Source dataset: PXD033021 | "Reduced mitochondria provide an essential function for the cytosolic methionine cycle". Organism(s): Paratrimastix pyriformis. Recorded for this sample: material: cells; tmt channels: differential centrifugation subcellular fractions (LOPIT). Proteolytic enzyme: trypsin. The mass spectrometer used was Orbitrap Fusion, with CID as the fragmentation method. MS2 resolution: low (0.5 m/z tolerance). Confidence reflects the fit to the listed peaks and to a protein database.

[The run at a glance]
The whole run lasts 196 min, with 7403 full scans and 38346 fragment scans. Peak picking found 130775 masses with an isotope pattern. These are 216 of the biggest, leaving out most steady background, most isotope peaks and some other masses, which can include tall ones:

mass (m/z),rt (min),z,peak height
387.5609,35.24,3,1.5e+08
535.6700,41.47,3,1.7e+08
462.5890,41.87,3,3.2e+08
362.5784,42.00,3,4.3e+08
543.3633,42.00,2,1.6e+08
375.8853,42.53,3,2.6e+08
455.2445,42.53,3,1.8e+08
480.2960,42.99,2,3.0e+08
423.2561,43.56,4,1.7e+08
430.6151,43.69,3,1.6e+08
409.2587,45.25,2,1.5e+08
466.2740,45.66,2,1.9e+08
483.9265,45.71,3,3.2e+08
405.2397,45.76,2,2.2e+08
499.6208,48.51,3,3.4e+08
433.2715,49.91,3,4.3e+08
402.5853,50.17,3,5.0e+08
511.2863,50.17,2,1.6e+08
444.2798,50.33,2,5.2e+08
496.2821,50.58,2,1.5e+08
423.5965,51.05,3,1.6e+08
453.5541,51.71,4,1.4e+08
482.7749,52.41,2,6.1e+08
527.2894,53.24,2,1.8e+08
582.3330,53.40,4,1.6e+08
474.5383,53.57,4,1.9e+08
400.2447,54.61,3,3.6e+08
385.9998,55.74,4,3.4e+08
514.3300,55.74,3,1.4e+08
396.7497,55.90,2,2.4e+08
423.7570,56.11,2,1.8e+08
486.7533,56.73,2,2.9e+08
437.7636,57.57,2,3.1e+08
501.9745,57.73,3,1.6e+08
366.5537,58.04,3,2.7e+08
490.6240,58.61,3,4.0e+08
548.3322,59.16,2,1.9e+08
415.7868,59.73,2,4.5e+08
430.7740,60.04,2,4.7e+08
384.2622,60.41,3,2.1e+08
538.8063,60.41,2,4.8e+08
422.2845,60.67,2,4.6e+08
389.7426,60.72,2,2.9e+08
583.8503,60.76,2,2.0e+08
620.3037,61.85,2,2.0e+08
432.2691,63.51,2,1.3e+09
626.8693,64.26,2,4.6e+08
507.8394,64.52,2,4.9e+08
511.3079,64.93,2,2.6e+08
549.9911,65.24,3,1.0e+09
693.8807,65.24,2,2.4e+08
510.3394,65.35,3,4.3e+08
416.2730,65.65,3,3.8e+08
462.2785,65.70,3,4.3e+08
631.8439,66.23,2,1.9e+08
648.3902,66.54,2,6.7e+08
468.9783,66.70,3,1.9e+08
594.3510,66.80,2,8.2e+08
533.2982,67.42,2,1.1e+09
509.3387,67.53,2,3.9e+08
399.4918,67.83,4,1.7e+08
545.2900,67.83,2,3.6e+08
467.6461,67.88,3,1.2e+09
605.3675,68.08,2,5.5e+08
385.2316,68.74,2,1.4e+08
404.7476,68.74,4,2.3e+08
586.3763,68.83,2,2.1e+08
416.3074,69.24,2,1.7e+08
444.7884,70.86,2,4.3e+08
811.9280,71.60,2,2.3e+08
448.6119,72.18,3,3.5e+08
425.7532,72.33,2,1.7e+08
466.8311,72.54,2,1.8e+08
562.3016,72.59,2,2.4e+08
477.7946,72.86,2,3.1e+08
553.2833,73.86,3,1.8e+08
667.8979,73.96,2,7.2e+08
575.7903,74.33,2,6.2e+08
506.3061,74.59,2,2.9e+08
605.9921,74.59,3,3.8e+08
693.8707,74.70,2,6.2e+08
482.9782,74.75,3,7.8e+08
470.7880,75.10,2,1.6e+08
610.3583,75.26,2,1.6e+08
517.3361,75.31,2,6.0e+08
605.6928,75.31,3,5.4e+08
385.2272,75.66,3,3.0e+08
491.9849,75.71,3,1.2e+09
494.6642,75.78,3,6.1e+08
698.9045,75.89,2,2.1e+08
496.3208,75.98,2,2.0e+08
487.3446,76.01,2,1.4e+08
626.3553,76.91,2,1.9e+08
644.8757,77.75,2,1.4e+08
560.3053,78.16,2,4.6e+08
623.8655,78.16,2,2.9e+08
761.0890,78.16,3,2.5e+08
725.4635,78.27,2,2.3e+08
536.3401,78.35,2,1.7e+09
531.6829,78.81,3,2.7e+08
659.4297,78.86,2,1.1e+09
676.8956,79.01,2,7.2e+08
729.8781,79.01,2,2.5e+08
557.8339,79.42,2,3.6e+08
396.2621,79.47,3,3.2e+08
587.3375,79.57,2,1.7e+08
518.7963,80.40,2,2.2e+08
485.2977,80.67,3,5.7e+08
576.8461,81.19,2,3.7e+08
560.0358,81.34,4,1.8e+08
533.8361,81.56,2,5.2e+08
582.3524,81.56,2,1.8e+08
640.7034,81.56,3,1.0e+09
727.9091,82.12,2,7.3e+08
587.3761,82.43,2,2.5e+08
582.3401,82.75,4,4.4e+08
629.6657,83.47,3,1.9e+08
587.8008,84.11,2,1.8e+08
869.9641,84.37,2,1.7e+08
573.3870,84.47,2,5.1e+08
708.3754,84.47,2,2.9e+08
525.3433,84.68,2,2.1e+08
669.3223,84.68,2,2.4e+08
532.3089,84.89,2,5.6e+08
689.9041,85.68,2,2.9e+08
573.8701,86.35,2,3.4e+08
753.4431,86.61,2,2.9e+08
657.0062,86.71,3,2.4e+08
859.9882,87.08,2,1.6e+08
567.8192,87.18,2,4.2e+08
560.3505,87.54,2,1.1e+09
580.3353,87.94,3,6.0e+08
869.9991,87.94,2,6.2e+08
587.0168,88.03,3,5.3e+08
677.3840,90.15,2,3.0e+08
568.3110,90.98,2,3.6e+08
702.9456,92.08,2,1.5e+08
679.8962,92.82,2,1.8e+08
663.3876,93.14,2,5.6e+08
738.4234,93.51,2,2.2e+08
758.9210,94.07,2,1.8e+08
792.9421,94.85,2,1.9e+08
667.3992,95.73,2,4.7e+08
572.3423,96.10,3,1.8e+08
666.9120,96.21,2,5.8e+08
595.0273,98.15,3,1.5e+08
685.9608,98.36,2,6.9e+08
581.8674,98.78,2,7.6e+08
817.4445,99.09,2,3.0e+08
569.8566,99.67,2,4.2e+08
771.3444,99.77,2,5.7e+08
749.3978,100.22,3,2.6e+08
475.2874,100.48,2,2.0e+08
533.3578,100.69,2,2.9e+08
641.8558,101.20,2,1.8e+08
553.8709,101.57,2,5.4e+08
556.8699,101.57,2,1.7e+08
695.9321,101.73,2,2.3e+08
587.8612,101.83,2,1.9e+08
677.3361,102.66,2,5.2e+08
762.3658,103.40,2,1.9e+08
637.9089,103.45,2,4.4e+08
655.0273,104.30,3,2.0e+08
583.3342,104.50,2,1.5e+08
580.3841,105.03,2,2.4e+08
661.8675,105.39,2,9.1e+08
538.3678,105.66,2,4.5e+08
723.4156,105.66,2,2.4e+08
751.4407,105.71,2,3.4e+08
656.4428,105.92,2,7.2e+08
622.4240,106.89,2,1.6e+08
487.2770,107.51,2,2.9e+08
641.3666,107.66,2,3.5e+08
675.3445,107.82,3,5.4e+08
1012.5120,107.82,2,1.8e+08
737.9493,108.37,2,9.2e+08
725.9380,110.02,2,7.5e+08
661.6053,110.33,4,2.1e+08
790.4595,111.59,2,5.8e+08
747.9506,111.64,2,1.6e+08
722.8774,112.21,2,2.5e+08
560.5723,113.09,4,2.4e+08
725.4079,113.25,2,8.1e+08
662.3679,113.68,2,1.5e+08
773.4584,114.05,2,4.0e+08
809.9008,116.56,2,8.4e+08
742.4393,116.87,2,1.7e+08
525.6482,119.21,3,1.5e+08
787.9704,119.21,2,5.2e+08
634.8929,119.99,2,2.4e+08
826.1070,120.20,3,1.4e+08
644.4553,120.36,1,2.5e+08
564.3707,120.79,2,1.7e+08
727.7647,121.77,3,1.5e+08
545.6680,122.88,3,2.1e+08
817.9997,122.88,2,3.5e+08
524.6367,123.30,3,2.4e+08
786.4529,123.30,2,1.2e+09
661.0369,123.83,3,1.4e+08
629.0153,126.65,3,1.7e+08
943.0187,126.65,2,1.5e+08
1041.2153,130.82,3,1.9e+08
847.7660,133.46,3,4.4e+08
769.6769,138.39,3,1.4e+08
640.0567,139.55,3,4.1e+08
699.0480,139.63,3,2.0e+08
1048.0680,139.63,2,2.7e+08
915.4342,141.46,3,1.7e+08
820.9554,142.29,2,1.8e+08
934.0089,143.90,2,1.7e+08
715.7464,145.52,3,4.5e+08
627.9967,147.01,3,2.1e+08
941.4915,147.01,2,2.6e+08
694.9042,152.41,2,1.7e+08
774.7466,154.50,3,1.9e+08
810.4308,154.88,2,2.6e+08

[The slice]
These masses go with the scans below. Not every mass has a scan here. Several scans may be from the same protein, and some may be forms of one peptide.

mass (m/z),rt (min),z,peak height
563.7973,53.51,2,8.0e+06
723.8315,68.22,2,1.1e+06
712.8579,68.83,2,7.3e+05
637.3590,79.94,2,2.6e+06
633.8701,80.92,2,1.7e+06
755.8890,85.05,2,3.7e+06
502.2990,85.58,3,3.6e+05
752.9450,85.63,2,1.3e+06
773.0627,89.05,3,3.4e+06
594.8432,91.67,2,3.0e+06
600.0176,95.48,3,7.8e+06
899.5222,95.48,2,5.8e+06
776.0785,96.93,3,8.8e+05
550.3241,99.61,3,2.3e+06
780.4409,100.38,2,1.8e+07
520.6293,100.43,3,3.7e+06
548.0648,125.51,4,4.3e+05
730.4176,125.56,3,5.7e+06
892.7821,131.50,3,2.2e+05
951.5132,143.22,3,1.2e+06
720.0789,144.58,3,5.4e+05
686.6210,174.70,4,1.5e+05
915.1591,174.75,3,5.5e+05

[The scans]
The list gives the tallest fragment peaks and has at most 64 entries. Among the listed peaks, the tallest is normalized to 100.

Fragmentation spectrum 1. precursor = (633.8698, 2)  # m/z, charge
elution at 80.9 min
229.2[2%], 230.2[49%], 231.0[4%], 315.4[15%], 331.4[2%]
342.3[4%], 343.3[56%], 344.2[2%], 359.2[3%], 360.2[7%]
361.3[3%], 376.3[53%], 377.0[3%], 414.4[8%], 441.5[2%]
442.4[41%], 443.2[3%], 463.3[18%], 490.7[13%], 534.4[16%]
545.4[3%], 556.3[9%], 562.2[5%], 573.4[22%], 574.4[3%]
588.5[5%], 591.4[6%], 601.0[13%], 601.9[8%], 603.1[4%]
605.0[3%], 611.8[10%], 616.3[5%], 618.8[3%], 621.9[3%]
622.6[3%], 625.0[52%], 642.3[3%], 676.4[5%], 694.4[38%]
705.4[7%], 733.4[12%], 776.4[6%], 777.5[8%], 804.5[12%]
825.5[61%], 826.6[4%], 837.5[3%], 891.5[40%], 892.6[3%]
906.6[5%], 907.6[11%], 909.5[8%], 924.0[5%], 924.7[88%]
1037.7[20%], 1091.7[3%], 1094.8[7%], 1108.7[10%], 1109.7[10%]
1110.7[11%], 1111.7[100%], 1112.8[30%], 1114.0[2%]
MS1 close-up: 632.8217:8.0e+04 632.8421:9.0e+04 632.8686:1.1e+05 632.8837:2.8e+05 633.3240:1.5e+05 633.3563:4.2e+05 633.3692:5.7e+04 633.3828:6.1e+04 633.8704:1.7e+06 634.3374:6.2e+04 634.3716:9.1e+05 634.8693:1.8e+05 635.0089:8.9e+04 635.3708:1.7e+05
Peptide: [TMT6plex]-LVMC[Carbamidomethyl]ASK[TMT6plex]
Posterior probability: 99%
Not ruled out: none
Fragment matches: y1 (376.3) | y2 (463.3) | y3 (534.4) | y4 (694.4) | y5 (825.5) | y6 (924.7) | b1 (343.3) | b2 (442.4) | b3 (573.4) | b4 (733.4) | b5 (804.5) | b6 (891.5) | y1-NH3 (359.2) | y4-H2O (676.4) | y6-H2O (906.6) | y6-NH3 (907.6) | a1 (315.4) | a2 (414.4) | a3 (545.4) | a4 (705.4) | parent-H2O++ (625.0) | b2 iso1 (443.2) | b3 iso1 (574.4) | y5 iso1 (826.6) | b6 iso1 (892.6)

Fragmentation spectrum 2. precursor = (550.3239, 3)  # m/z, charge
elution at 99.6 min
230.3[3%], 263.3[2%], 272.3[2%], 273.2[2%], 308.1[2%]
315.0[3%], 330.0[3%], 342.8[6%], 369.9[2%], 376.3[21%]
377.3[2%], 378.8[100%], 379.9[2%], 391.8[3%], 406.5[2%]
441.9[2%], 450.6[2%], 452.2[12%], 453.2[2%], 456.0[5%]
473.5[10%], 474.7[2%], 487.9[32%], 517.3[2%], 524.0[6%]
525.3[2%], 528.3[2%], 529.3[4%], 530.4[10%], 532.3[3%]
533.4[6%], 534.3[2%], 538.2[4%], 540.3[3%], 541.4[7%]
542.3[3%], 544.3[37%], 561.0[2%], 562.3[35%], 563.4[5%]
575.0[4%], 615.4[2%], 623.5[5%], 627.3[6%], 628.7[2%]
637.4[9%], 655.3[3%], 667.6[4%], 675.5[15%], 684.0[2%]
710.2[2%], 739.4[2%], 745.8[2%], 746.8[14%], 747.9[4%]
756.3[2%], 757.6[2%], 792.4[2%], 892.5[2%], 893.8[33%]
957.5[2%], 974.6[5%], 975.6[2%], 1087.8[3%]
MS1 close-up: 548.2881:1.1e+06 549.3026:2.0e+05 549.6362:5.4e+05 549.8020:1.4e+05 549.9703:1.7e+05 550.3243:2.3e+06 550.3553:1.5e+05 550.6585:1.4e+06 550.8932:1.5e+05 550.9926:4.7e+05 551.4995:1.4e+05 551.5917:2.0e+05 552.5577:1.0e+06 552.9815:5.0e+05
Peptide: [TMT6plex]-RSPADFALWK[TMT6plex]
Posterior probability: 99%
Not ruled out: none
Fragment matches: y1 (376.3) | y2 (562.3) | y3 (675.5) | y4 (746.8) | y5 (893.8) | y7++ (540.3) | b2 (473.5) | b5++ (378.8) | b6++ (452.2) | b7 (974.6) | b7++ (487.9) | b8 (1087.8) | b9++ (637.4) | y1 iso1 (377.3) | b2 iso1 (474.7) | y2 iso1 (563.4) | y4 iso1 (747.9) | b7 iso1 (975.6)

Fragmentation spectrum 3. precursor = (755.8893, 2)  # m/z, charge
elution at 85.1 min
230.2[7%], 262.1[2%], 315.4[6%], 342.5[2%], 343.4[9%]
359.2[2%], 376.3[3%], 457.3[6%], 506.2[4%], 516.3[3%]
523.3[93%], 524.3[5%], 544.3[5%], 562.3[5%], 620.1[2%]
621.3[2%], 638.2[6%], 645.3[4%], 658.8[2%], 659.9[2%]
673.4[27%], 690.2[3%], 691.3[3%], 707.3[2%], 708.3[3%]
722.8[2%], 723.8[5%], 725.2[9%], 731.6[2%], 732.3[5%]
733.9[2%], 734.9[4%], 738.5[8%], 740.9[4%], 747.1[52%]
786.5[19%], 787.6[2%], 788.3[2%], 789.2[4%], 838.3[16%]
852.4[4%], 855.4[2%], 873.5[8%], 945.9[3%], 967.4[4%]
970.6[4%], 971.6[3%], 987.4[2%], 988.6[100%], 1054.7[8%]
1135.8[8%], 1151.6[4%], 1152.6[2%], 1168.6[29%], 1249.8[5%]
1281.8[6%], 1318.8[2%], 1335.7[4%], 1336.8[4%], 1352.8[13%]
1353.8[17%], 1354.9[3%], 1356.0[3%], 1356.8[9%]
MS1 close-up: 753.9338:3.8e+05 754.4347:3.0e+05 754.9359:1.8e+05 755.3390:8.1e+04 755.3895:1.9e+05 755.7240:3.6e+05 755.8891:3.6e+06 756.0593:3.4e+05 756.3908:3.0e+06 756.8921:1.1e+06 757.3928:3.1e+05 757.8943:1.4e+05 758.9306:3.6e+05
Peptide: [TMT6plex]-INSEISDFNSR
Posterior probability: 99%
Not ruled out: none
Fragment matches: y2 (262.1) | y3 (376.3) | y4 (523.3) | y5 (638.2) | y6 (725.2) | y7 (838.3) | y8 (967.4) | y9 (1054.7) | y10 (1168.6) | b1 (343.4) | b2 (457.3) | b3 (544.3) | b4 (673.4) | b5 (786.5) | b6 (873.5) | b7 (988.6) | b8 (1135.8) | b9 (1249.8) | b10 (1336.8) | y3-NH3 (359.2) | y4-NH3 (506.2) | y5-NH3 (621.3) | y6-NH3 (708.3) | y10-NH3 (1151.6) | b7-H2O (970.6) | b10-H2O (1318.8) | a1 (315.4) | a3 (516.3) | a4 (645.3) | parent-H2O++ (747.1) | y4 iso1 (524.3) | b5 iso1 (787.6) | y10-NH3 iso1 (1152.6)

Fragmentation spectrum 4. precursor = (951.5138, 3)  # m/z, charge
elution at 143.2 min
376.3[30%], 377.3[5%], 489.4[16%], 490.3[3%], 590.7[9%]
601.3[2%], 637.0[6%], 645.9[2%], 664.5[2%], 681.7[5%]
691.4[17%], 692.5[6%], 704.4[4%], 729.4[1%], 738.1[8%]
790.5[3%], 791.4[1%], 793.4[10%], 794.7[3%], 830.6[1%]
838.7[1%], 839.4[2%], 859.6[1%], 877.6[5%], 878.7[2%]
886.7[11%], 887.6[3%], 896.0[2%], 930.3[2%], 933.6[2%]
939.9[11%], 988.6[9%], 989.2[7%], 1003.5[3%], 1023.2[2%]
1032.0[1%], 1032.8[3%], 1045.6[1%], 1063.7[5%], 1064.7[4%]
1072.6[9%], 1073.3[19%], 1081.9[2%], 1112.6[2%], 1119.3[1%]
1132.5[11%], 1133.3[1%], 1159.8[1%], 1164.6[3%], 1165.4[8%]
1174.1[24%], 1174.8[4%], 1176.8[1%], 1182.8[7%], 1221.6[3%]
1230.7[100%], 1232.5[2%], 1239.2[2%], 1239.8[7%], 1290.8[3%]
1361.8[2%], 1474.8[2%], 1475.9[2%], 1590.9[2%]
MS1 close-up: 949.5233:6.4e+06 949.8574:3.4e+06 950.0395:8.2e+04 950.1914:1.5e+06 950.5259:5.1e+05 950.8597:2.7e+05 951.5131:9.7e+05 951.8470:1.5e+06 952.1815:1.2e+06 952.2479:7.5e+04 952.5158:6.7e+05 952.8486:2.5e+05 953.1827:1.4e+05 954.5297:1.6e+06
Peptide: [TMT6plex]-M[Oxidation]TSVEPIDTAALDSIDASVTTIK[TMT6plex]
Posterior probability: 99%
Not ruled out: none
Fragment matches: y1 (376.3) | y2 (489.4) | y4 (691.4) | y5 (790.5) | y6 (877.6) | y8 (1063.7) | y9 (1176.8) | b1 (377.3) | b4 (664.5) | b5 (793.4) | b7 (1003.5) | b10 (1290.8) | b12 (1474.8) | b17++ (988.6) | b20++ (1132.5) | b21++ (1182.8) | b15-H2O++ (886.7) | b18-H2O++ (1023.2) | b19-H2O++ (1072.6) | b21-H2O++ or b21-NH3++ (1174.1) | y2 iso1 (490.3) | y4 iso1 (692.5) | y5 iso1 (791.4) | y6 iso1 (878.7) | y8 iso1 (1064.7)

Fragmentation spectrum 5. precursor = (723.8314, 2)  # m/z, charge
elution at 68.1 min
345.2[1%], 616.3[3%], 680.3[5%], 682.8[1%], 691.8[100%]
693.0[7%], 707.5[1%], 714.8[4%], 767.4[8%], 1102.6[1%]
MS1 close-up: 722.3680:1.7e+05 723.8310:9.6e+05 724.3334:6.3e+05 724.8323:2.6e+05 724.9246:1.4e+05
Peptide: [TMT6plex]-DC[Carbamidomethyl]FDTSVAM[Oxidation]R
Posterior probability: 60%
Not ruled out: none
Fragment matches: y6 (680.3) | b1 (345.2) | b4 (767.4) | parent-H2O++ (714.8)

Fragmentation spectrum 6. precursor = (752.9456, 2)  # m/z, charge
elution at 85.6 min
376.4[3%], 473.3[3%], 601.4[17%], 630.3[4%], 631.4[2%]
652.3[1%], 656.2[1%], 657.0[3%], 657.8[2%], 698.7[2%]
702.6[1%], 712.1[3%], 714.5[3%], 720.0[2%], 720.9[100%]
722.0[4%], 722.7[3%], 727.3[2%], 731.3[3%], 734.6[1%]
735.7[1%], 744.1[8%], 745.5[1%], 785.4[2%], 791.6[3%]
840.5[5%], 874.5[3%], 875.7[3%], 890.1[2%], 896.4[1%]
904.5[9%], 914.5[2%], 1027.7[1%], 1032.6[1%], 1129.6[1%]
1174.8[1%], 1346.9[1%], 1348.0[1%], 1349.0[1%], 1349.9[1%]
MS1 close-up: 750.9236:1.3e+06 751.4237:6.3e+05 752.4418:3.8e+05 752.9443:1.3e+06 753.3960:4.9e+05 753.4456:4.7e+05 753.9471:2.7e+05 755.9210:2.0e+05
Peptide: [TMT6plex]-TM[Oxidation]IEALPGAK[TMT6plex]
Posterior probability: 99%
Not ruled out: none
Fragment matches: y1 (376.4) | y4 (601.4) | y5 (714.5) | y6 (785.4) | y7 (914.5) | b5 (791.6) | b6 (904.5) | b9 (1129.6) | parent-H2O++ (744.1)

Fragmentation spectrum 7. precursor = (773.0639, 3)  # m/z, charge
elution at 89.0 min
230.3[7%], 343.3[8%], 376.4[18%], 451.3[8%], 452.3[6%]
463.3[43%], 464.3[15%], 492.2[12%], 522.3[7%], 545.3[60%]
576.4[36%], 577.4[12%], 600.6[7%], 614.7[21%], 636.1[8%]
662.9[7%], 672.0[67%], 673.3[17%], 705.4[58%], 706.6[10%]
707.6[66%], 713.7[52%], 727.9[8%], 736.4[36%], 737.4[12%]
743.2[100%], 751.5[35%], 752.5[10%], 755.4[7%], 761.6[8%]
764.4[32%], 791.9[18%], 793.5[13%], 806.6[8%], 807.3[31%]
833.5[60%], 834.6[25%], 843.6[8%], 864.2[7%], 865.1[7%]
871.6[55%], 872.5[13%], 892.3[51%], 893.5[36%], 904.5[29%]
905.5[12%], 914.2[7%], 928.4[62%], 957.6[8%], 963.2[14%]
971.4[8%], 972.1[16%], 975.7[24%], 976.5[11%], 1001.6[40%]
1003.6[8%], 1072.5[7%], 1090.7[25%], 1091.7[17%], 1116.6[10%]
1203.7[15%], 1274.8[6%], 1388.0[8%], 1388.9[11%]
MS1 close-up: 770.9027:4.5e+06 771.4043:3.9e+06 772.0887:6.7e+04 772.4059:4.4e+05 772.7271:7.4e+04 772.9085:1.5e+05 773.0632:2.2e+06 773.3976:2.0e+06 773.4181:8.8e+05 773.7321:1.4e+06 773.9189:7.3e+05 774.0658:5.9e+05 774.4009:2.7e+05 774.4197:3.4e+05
Peptide: [TMT6plex]-FDEN[Deamidated]GVPTHDAAGAELSK[TMT6plex]
Posterior probability: 95%
Not ruled out: none
Fragment matches: y1 (376.4) | y2 (463.3) | y3 (576.4) | y4 (705.4) | y6 (833.5) | y7 (904.5) | y8 (975.7) | y12++ (713.7) | y14++ (791.9) | b2 (492.2) | b4 (736.4) | b5 (793.5) | b6 (892.3) | b10++ (672.0) | b11++ (707.6) | b12++ (743.2) | b14++ (807.3) | b15++ (871.6) | b16++ (928.4) | y8-H2O (957.6) | b10-H2O++ (662.9) | y10++ or b9++ (614.7) | y9 or b8 (1090.7) | y3 iso1 (577.4) | b4 iso1 (737.4) | y6 iso1 (834.6) | b6 iso1 (893.5) | y7 iso1 (905.5) | y8 iso1 (976.5)

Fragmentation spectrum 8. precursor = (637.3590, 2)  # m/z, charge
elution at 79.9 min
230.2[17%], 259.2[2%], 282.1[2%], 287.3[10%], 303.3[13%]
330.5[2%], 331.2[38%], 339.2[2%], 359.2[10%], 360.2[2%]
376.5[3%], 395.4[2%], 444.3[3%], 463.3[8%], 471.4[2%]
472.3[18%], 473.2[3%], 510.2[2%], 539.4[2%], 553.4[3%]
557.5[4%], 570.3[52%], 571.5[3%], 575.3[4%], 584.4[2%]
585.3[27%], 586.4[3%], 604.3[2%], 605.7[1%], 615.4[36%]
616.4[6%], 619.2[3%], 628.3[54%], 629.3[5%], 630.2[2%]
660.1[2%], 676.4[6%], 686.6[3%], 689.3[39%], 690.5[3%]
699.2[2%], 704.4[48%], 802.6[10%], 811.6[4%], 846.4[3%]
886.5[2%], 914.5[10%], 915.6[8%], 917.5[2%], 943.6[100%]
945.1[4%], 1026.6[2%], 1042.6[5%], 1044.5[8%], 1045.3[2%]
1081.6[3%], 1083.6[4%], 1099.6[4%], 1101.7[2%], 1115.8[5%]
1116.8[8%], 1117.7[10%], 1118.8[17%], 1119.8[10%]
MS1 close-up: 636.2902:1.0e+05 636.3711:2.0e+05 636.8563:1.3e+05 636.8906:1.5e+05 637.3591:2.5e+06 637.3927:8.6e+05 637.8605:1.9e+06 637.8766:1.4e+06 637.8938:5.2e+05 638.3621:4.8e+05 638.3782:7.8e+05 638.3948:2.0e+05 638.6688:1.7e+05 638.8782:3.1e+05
Peptide: [TMT6plex]-TPFEPIQGR
Posterior probability: 99%
Not ruled out: none
Fragment matches: y5 (570.3) | y7 (846.4) | y8 (943.6) | y8++ (472.3) | b1 (331.2) | b3 (575.3) | b4 (704.4) | b6 (914.5) | b7 (1042.6) | b8 (1099.6) | y5-NH3 (553.4) | y8-H2O++ (463.3) | b3-H2O (557.5) | b8-H2O (1081.6) | a1 (303.3) | a4 (676.4) | a6 (886.5) | parent-H2O++ (628.3) | y5 iso1 (571.5) | b6 iso1 (915.6)

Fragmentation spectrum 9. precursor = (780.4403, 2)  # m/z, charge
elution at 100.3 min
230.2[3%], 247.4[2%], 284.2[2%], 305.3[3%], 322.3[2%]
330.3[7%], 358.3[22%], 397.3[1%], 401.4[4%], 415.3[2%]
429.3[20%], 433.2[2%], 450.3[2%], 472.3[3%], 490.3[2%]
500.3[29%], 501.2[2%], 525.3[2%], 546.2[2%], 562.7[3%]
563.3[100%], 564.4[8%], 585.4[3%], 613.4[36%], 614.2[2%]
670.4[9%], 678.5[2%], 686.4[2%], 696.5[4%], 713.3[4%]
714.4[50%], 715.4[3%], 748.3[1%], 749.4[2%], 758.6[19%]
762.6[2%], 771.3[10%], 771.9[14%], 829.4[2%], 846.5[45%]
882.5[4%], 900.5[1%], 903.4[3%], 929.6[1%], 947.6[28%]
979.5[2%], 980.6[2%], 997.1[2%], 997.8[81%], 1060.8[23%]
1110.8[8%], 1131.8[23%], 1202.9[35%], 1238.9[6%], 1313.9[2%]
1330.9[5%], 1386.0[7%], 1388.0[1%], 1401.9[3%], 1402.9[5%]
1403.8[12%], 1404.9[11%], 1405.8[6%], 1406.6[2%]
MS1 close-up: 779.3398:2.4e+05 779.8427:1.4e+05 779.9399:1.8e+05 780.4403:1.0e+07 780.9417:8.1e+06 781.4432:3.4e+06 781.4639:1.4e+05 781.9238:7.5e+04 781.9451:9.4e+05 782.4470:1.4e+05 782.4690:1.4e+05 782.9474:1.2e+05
Peptide: [TMT6plex]-QAALTPADIQFR
Posterior probability: 99%
Not ruled out: none
Fragment matches: y2 (322.3) | y3 (450.3) | y4 (563.3) | y5 (678.5) | y6 (749.4) | y7 (846.5) | y8 (947.6) | y9 (1060.8) | y10 (1131.8) | y11 (1202.9) | b1 (358.3) | b2 (429.3) | b3 (500.3) | b4 (613.4) | b5 (714.4) | b7 (882.5) | b8 (997.8) | b9 (1110.8) | b10 (1238.9) | b11 (1386.0) | y2-NH3 (305.3) | y7-NH3 (829.4) | b5-H2O (696.5) | a1 (330.3) | a2 (401.4) | a3 (472.3) | a4 (585.4) | a5 (686.4) | parent-H2O++ (771.3) | b3 iso1 (501.2) | y4 iso1 (564.4) | b4 iso1 (614.2) | b5 iso1 (715.4)

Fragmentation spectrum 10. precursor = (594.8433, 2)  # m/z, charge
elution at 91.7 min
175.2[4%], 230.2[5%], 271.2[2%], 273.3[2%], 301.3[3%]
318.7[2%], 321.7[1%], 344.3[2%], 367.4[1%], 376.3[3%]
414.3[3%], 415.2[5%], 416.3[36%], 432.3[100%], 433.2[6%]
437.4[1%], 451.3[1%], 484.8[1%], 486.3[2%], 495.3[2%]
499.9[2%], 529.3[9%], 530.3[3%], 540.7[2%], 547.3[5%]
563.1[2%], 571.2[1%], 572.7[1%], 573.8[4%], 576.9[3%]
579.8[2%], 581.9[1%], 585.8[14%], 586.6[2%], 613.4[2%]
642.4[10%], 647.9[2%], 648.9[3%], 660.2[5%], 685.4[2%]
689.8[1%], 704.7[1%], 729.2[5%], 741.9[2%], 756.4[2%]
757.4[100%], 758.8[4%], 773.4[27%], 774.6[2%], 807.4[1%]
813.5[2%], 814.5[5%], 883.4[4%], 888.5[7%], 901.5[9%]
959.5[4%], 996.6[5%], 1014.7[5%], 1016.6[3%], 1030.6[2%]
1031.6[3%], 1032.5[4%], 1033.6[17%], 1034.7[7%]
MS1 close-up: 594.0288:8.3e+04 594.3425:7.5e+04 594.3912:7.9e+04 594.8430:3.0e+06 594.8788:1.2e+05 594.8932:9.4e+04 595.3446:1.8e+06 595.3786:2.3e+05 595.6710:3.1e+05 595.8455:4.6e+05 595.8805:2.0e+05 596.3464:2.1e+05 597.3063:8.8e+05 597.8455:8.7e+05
Peptide: [TMT6plex]-ADIIDGSLR
Posterior probability: 99%
Not ruled out: none
Fragment matches: y1 (175.2) | y4 (432.3) | y5 (547.3) | y7 (773.4) | y8 (888.5) | b1 (301.3) | b2 (416.3) | b3 (529.3) | b4 (642.4) | b5 (757.4) | b6 (814.5) | b7 (901.5) | b8 (1014.7) | y2-NH3 (271.2) | y4-H2O (414.3) | y4-NH3 (415.2) | y7-NH3 (756.4) | b7-H2O (883.4) | b8-H2O (996.6) | a1 (273.3) | parent-H2O++ (585.8) | y4 iso1 (433.2) | y7 iso1 (774.6)

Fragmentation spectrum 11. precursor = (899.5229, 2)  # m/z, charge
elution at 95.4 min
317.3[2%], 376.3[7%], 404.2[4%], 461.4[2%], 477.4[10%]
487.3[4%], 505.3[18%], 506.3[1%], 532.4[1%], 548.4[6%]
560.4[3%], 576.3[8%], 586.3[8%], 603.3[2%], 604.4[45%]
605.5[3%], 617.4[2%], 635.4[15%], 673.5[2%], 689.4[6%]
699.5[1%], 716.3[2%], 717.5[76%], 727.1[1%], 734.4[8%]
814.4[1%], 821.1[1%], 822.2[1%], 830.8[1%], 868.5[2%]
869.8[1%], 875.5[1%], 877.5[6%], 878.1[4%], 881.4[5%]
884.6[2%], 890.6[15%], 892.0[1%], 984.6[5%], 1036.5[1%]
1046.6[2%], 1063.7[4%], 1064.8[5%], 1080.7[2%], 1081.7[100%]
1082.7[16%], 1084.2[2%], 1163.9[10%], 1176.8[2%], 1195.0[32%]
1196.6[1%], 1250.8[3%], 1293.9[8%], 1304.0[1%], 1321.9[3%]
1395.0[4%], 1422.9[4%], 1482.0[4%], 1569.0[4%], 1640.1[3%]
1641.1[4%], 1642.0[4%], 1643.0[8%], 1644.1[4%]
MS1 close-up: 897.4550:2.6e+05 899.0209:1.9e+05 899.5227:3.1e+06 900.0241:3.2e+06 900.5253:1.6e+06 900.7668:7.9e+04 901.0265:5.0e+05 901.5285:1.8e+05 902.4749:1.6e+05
Peptide: [TMT6plex]-SSTVLPSYVSATK[TMT6plex]
Posterior probability: 99%
Not ruled out: none
Fragment matches: y3 (548.4) | y4 (635.4) | y5 (734.4) | y7 (984.6) | y8 (1081.7) | y10 (1293.9) | y12 (1482.0) | b1 (317.3) | b2 (404.2) | b3 (505.3) | b4 (604.4) | b5 (717.5) | b9 (1163.9) | b10 (1250.8) | b11 (1321.9) | b12 (1422.9) | y8-H2O (1063.7) | b3-H2O (487.3) | b4-H2O (586.3) | b5-H2O (699.5) | b7-NH3 (884.6) | b8-H2O (1046.6) | a4 (576.3) | a5 (689.4) | y2 or a3 (477.4) | parent-H2O++ (890.6) | b3 iso1 (506.3) | b4 iso1 (605.5) | y8 iso1 (1082.7)

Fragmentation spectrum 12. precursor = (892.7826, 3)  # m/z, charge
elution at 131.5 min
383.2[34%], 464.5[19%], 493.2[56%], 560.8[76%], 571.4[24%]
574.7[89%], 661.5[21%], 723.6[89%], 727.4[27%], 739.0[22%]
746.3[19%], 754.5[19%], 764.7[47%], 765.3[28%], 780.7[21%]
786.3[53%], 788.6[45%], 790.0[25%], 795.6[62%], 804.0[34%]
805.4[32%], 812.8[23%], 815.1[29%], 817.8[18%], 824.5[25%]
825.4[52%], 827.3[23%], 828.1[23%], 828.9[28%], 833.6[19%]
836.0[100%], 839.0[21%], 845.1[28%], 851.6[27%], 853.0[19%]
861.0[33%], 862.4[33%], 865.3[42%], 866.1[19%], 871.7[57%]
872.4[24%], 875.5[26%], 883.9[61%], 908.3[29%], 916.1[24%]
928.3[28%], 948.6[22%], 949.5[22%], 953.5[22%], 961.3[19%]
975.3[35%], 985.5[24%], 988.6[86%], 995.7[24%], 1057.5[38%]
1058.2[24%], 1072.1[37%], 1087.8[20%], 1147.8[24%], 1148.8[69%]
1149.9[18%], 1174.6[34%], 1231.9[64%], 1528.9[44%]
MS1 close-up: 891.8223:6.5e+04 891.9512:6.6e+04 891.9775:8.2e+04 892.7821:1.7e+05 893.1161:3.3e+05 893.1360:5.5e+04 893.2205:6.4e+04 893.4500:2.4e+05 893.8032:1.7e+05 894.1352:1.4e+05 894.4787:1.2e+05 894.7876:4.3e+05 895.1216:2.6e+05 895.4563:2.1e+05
Peptide: [TMT6plex]-IIDHGYGYPAEGSVYFDVAAFR
Posterior probability: 99%
Not ruled out: none
Fragment matches: y4 (464.5) | y7 (825.4) | y8 (988.6) | y9 (1087.8) | y10 (1174.6) | y11 (1231.9) | y14 (1528.9) | y14++ (765.3) | b3 (571.4) | b5++ (383.2) | b8 (1148.8) | b11++ (723.6) | b13++ (795.6) | b14++ (845.1) | b17++ (1057.5) | y6-NH3 (661.5) | b8 iso1 (1149.9)

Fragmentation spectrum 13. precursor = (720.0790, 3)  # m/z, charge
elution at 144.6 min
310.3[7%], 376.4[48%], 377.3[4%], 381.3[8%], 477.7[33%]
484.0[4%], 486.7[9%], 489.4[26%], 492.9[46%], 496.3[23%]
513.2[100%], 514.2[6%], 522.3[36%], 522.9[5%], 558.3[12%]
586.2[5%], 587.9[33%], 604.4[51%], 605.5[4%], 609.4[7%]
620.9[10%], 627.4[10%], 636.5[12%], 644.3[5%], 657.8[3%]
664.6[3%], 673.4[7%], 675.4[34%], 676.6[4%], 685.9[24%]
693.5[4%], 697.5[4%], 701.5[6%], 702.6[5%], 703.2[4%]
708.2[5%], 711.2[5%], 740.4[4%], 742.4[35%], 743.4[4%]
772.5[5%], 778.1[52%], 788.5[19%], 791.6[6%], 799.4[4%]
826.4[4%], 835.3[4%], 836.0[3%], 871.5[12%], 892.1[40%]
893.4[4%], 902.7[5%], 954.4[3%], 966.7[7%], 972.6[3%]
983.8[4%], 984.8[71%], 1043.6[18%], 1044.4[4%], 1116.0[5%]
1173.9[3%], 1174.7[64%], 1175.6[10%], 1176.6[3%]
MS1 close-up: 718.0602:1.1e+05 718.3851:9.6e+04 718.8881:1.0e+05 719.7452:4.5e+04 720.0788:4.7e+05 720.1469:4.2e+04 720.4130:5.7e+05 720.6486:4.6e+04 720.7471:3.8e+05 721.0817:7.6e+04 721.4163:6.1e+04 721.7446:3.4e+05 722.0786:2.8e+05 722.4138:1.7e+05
Peptide: [TMT6plex]-QLDDAVTAMPVIADLK[TMT6plex]
Posterior probability: 99%
Not ruled out: none
Fragment matches: y1 (376.4) | y2 (489.4) | y3 (604.4) | y4 (675.4) | y5 (788.5) | y7 (984.8) | y7++ (492.9) | b4 (701.5) | b5 (772.5) | b6 (871.5) | b7 (972.6) | b8 (1043.6) | b8++ (522.3) | b9 (1174.7) | b9++ (587.9) | b10++ (636.5) | b11++ (685.9) | b12++ (742.4) | b13++ (778.1) | b15++ (892.1) | y7-H2O (966.7) | b10-H2O++ (627.4) | a4 (673.4) | y8++ or a3 (558.3) | y1 iso1 (377.3) | y3 iso1 (605.5) | y4 iso1 (676.6) | b9 iso1 (1175.6)

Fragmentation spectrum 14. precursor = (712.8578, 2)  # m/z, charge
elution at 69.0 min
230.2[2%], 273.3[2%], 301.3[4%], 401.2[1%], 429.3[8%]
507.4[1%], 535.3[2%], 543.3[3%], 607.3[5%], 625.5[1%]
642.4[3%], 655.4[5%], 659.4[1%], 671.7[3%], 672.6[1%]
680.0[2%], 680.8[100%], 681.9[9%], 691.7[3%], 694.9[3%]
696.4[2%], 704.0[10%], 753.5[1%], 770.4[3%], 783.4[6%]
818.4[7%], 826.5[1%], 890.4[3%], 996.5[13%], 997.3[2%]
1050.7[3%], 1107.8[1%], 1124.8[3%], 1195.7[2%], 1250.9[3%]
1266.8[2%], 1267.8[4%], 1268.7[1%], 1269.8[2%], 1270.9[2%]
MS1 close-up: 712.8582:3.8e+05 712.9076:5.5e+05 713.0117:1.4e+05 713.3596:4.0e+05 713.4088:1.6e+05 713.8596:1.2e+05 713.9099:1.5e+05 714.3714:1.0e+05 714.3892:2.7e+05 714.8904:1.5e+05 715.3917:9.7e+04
Peptide: [TMT6plex]-SSMPADITAM[Oxidation]R
Posterior probability: 90%
Not ruled out: none
Fragment matches: y5 (607.3) | y8 (890.4) | b3 (535.3) | b6 (818.4) | parent-H2O++ (704.0)

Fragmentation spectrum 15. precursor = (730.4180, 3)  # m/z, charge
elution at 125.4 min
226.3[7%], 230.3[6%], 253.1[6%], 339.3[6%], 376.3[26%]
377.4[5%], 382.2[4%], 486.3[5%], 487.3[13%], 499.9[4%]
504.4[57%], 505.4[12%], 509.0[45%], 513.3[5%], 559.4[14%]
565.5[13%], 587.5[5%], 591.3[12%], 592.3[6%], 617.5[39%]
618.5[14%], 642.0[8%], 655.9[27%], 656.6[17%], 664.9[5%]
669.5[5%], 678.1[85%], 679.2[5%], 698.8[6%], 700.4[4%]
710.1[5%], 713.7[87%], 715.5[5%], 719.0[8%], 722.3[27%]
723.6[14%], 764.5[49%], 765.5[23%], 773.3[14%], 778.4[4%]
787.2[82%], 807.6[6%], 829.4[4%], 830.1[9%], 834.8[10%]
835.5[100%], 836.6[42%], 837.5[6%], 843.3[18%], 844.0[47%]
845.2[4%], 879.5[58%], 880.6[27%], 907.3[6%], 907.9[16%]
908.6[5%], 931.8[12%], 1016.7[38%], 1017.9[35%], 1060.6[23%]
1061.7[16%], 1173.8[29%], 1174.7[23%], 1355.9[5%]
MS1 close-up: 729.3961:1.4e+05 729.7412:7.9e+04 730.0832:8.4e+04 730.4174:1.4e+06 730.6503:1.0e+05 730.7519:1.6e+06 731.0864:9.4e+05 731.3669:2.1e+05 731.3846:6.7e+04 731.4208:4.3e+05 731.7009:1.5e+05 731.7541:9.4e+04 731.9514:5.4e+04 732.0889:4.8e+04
Peptide: [TMT6plex]-VTEYIPQIHDFIQK[TMT6plex]
Posterior probability: 99%
Not ruled out: none
Fragment matches: y1 (376.3) | y2 (504.4) | y3 (617.5) | y4 (764.5) | y5 (879.5) | y6 (1016.7) | y6++ (509.0) | y7++ (565.5) | y9++ (678.1) | b3 (559.4) | b4 (722.3) | b5 (835.5) | b7 (1060.6) | b8 (1173.8) | b9++ (655.9) | b10++ (713.7) | b11++ (787.2) | b12++ (843.3) | b13++ (907.9) | y2-H2O (486.3) | y2-NH3 (487.3) | y1 iso1 (377.4) | y2 iso1 (505.4) | y3 iso1 (618.5) | y4 iso1 (765.5) | b5 iso1 (836.6) | b7 iso1 (1061.7) | b8 iso1 (1174.7)

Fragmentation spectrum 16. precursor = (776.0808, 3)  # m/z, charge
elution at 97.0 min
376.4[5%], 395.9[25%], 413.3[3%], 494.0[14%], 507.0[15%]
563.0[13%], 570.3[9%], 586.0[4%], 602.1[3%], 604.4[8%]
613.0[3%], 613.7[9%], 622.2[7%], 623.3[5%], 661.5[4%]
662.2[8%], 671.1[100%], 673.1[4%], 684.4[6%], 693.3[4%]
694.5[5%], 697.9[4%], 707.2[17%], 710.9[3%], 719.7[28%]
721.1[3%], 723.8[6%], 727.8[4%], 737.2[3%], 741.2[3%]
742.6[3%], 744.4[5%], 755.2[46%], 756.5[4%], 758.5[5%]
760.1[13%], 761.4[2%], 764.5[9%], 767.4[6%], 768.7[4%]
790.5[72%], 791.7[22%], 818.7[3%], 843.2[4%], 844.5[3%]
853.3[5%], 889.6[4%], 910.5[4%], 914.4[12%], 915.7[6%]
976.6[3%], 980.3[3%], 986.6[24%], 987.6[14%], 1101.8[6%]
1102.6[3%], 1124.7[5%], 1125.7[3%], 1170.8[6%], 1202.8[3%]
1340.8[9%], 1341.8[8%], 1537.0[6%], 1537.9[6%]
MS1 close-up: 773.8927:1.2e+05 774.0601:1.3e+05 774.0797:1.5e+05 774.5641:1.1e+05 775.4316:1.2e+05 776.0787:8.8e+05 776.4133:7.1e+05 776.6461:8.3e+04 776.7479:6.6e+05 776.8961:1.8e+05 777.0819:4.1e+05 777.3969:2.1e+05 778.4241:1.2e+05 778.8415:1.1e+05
Peptide: [TMT6plex]-HM[Oxidation]LTDAPLTDPVPADMK[TMT6plex]
Posterior probability: 99%
Not ruled out: none
Fragment matches: y1 (376.4) | y4 (693.3) | y5 (790.5) | y5++ (395.9) | y6 (889.6) | y7 (986.6) | y7++ (494.0) | y8 (1101.8) | y9 (1202.8) | y9++ (602.1) | y11++ (707.2) | y12++ (742.6) | b6 (914.4) | b8 (1124.7) | b8++ (563.0) | b9++ (613.7) | b10 (1340.8) | b10++ (671.1) | b11++ (719.7) | b12 (1537.0) | b15++ (910.5) | b12-H2O++ (760.1) | y3-H2O or b9-H2O++ (604.4) | y5 iso1 (791.7) | y7 iso1 (987.6) | y8 iso1 (1102.6) | b8 iso1 (1125.7) | b10 iso1 (1341.8) | b12 iso1 (1537.9)

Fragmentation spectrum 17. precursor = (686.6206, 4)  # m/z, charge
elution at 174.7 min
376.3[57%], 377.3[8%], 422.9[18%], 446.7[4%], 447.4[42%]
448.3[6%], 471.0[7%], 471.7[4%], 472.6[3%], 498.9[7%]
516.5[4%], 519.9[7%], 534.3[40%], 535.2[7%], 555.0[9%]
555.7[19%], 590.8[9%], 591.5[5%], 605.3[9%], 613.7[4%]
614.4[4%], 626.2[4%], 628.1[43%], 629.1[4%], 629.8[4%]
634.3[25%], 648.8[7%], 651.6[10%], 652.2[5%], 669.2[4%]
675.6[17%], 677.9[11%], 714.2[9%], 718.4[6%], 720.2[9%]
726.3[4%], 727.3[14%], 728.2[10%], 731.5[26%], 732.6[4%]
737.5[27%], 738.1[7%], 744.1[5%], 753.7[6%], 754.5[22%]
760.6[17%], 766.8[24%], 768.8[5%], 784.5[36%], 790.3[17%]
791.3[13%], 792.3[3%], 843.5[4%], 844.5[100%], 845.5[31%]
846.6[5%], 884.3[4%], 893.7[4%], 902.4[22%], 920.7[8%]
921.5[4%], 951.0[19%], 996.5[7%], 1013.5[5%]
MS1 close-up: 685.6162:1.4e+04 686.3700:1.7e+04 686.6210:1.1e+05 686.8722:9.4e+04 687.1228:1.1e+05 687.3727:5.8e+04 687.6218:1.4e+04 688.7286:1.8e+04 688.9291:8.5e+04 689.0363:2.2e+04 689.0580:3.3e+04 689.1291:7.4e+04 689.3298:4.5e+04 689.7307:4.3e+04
Peptide: [TMT6plex]-DSIADLPPMSDLQNLLADASAK[TMT6plex]
Posterior probability: 90%
Not ruled out: none
Fragment matches: y1 (376.3) | y2 (447.4) | y3 (534.3) | y15++ (902.4) | y16++ (951.0) | b5 (731.5) | b6 (844.5) | b6++ (422.9) | y1 iso1 (377.3) | y2 iso1 (448.3) | y3 iso1 (535.2) | b5 iso1 (732.6) | b6 iso1 (845.5)

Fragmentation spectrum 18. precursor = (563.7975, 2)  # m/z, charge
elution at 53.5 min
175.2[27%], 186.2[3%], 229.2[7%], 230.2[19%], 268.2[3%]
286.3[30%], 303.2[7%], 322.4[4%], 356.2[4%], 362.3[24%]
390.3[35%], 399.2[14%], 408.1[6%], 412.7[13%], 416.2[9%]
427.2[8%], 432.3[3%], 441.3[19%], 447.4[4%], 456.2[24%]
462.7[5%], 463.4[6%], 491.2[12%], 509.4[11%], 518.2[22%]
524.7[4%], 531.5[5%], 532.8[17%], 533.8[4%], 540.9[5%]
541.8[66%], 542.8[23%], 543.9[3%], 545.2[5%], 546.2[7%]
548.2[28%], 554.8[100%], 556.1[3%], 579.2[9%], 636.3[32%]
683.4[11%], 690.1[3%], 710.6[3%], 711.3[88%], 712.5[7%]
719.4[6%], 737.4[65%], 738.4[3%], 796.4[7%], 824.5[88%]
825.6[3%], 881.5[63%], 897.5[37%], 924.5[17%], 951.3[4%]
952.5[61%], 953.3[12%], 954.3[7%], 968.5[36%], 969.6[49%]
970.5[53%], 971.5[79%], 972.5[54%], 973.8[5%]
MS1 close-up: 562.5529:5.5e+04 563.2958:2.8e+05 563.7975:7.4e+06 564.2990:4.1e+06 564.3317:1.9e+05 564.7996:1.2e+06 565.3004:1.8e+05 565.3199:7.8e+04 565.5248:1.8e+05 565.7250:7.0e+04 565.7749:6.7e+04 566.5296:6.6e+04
Peptide: [TMT6plex]-C[Carbamidomethyl]TGYLGAR
Posterior probability: 99%
Not ruled out: none
Fragment matches: y1 (175.2) | y3 (303.2) | y4 (416.2) | y5 (579.2) | y6 (636.3) | y7 (737.4) | b1 (390.3) | b2 (491.2) | b3 (548.2) | b4 (711.3) | b5 (824.5) | b6 (881.5) | b7 (952.5) | y2-NH3 (229.2) | y4-NH3 (399.2) | y7-H2O (719.4) | a1 (362.3) | a2 (463.4) | a4 (683.4) | a5 (796.4) | a7 (924.5) | parent-H2O++ (554.8) | b4 iso1 (712.5) | y7 iso1 (738.4) | b5 iso1 (825.6) | b7 iso1 (953.3)

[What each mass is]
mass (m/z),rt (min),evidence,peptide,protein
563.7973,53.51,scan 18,[TMT6plex]-C[Carbamidomethyl]TGYLGAR,F/Y-rich N-terminus family protein (A0ABQ8UIT3)
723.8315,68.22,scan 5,[TMT6plex]-DC[Carbamidomethyl]FDTSVAM[Oxidation]R (uncertain),"cysteine--tRNA ligase (A0ABQ8UL42), if the peptide is right"
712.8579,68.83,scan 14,[TMT6plex]-SSMPADITAM[Oxidation]R,Uncharacterized protein (A0ABQ8UYV0)
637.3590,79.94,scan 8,[TMT6plex]-TPFEPIQGR,cysteine--tRNA ligase (A0ABQ8UL42)
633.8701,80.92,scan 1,[TMT6plex]-LVMC[Carbamidomethyl]ASK[TMT6plex],Uncharacterized protein (A0ABQ8UN42)
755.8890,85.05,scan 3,[TMT6plex]-INSEISDFNSR,Uncharacterized protein (A0ABQ8UYV0)
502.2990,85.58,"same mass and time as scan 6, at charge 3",[TMT6plex]-TM[Oxidation]IEALPGAK[TMT6plex],F/Y-rich N-terminus family protein (A0ABQ8UIT3)
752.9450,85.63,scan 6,[TMT6plex]-TM[Oxidation]IEALPGAK[TMT6plex],F/Y-rich N-terminus family protein (A0ABQ8UIT3)
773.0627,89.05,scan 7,[TMT6plex]-FDEN[Deamidated]GVPTHDAAGAELSK[TMT6plex],cysteine--tRNA ligase (A0ABQ8UL42)
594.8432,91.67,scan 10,[TMT6plex]-ADIIDGSLR,Uncharacterized protein (A0ABQ8UN42)
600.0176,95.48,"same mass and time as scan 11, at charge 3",[TMT6plex]-SSTVLPSYVSATK[TMT6plex],F/Y-rich N-terminus family protein (A0ABQ8UIT3)
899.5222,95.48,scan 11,[TMT6plex]-SSTVLPSYVSATK[TMT6plex],F/Y-rich N-terminus family protein (A0ABQ8UIT3)
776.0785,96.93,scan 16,[TMT6plex]-HM[Oxidation]LTDAPLTDPVPADMK[TMT6plex],F/Y-rich N-terminus family protein (A0ABQ8UIT3)
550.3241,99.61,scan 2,[TMT6plex]-RSPADFALWK[TMT6plex],cysteine--tRNA ligase (A0ABQ8UL42)
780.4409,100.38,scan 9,[TMT6plex]-QAALTPADIQFR,cysteine--tRNA ligase (A0ABQ8UL42)
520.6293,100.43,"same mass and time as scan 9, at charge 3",[TMT6plex]-QAALTPADIQFR,cysteine--tRNA ligase (A0ABQ8UL42)
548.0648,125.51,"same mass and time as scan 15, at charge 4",[TMT6plex]-VTEYIPQIHDFIQK[TMT6plex],cysteine--tRNA ligase (A0ABQ8UL42)
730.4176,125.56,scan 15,[TMT6plex]-VTEYIPQIHDFIQK[TMT6plex],cysteine--tRNA ligase (A0ABQ8UL42)
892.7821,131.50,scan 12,[TMT6plex]-IIDHGYGYPAEGSVYFDVAAFR,cysteine--tRNA ligase (A0ABQ8UL42)
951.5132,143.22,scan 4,[TMT6plex]-M[Oxidation]TSVEPIDTAALDSIDASVTTIK[TMT6plex],Uncharacterized protein (A0ABQ8UYV0)
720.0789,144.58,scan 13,[TMT6plex]-QLDDAVTAMPVIADLK[TMT6plex],Uncharacterized protein (A0ABQ8UYV0)
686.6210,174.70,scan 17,[TMT6plex]-DSIADLPPMSDLQNLLADASAK[TMT6plex],Uncharacterized protein (A0ABQ8UYV0)
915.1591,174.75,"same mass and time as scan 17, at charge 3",[TMT6plex]-DSIADLPPMSDLQNLLADASAK[TMT6plex],Uncharacterized protein (A0ABQ8UYV0)

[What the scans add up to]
- Scans 1 and 10: 2 peptides of Uncharacterized protein (PAPYR_3244, A0ABQ8UN42). These scans cover residues 258-266 and 1033-1039 of its 1155 residues.
- Scans 2, 7, 8, 9, 12 and 15: 6 peptides of cysteine--tRNA ligase (PAPYR_3991, A0ABQ8UL42). These scans cover residues 33-41, 135-170, 203-212, 411-422 and 617-634 of its 671 residues. Scan 5 may belong here too.
- Scans 3, 4, 13, 14 and 17: 5 peptides of Uncharacterized protein (PAPYR_757, A0ABQ8UYV0). These scans cover residues 147-162, 303-313, 336-346, 789-811 and 827-848 of its 1411 residues.
- Scans 6, 11, 16 and 18: 4 peptides of F/Y-rich N-terminus family protein (PAPYR_6236, A0ABQ8UIT3). These scans cover residues 41-53, 125-134, 167-183 and 370-377 of its 757 residues.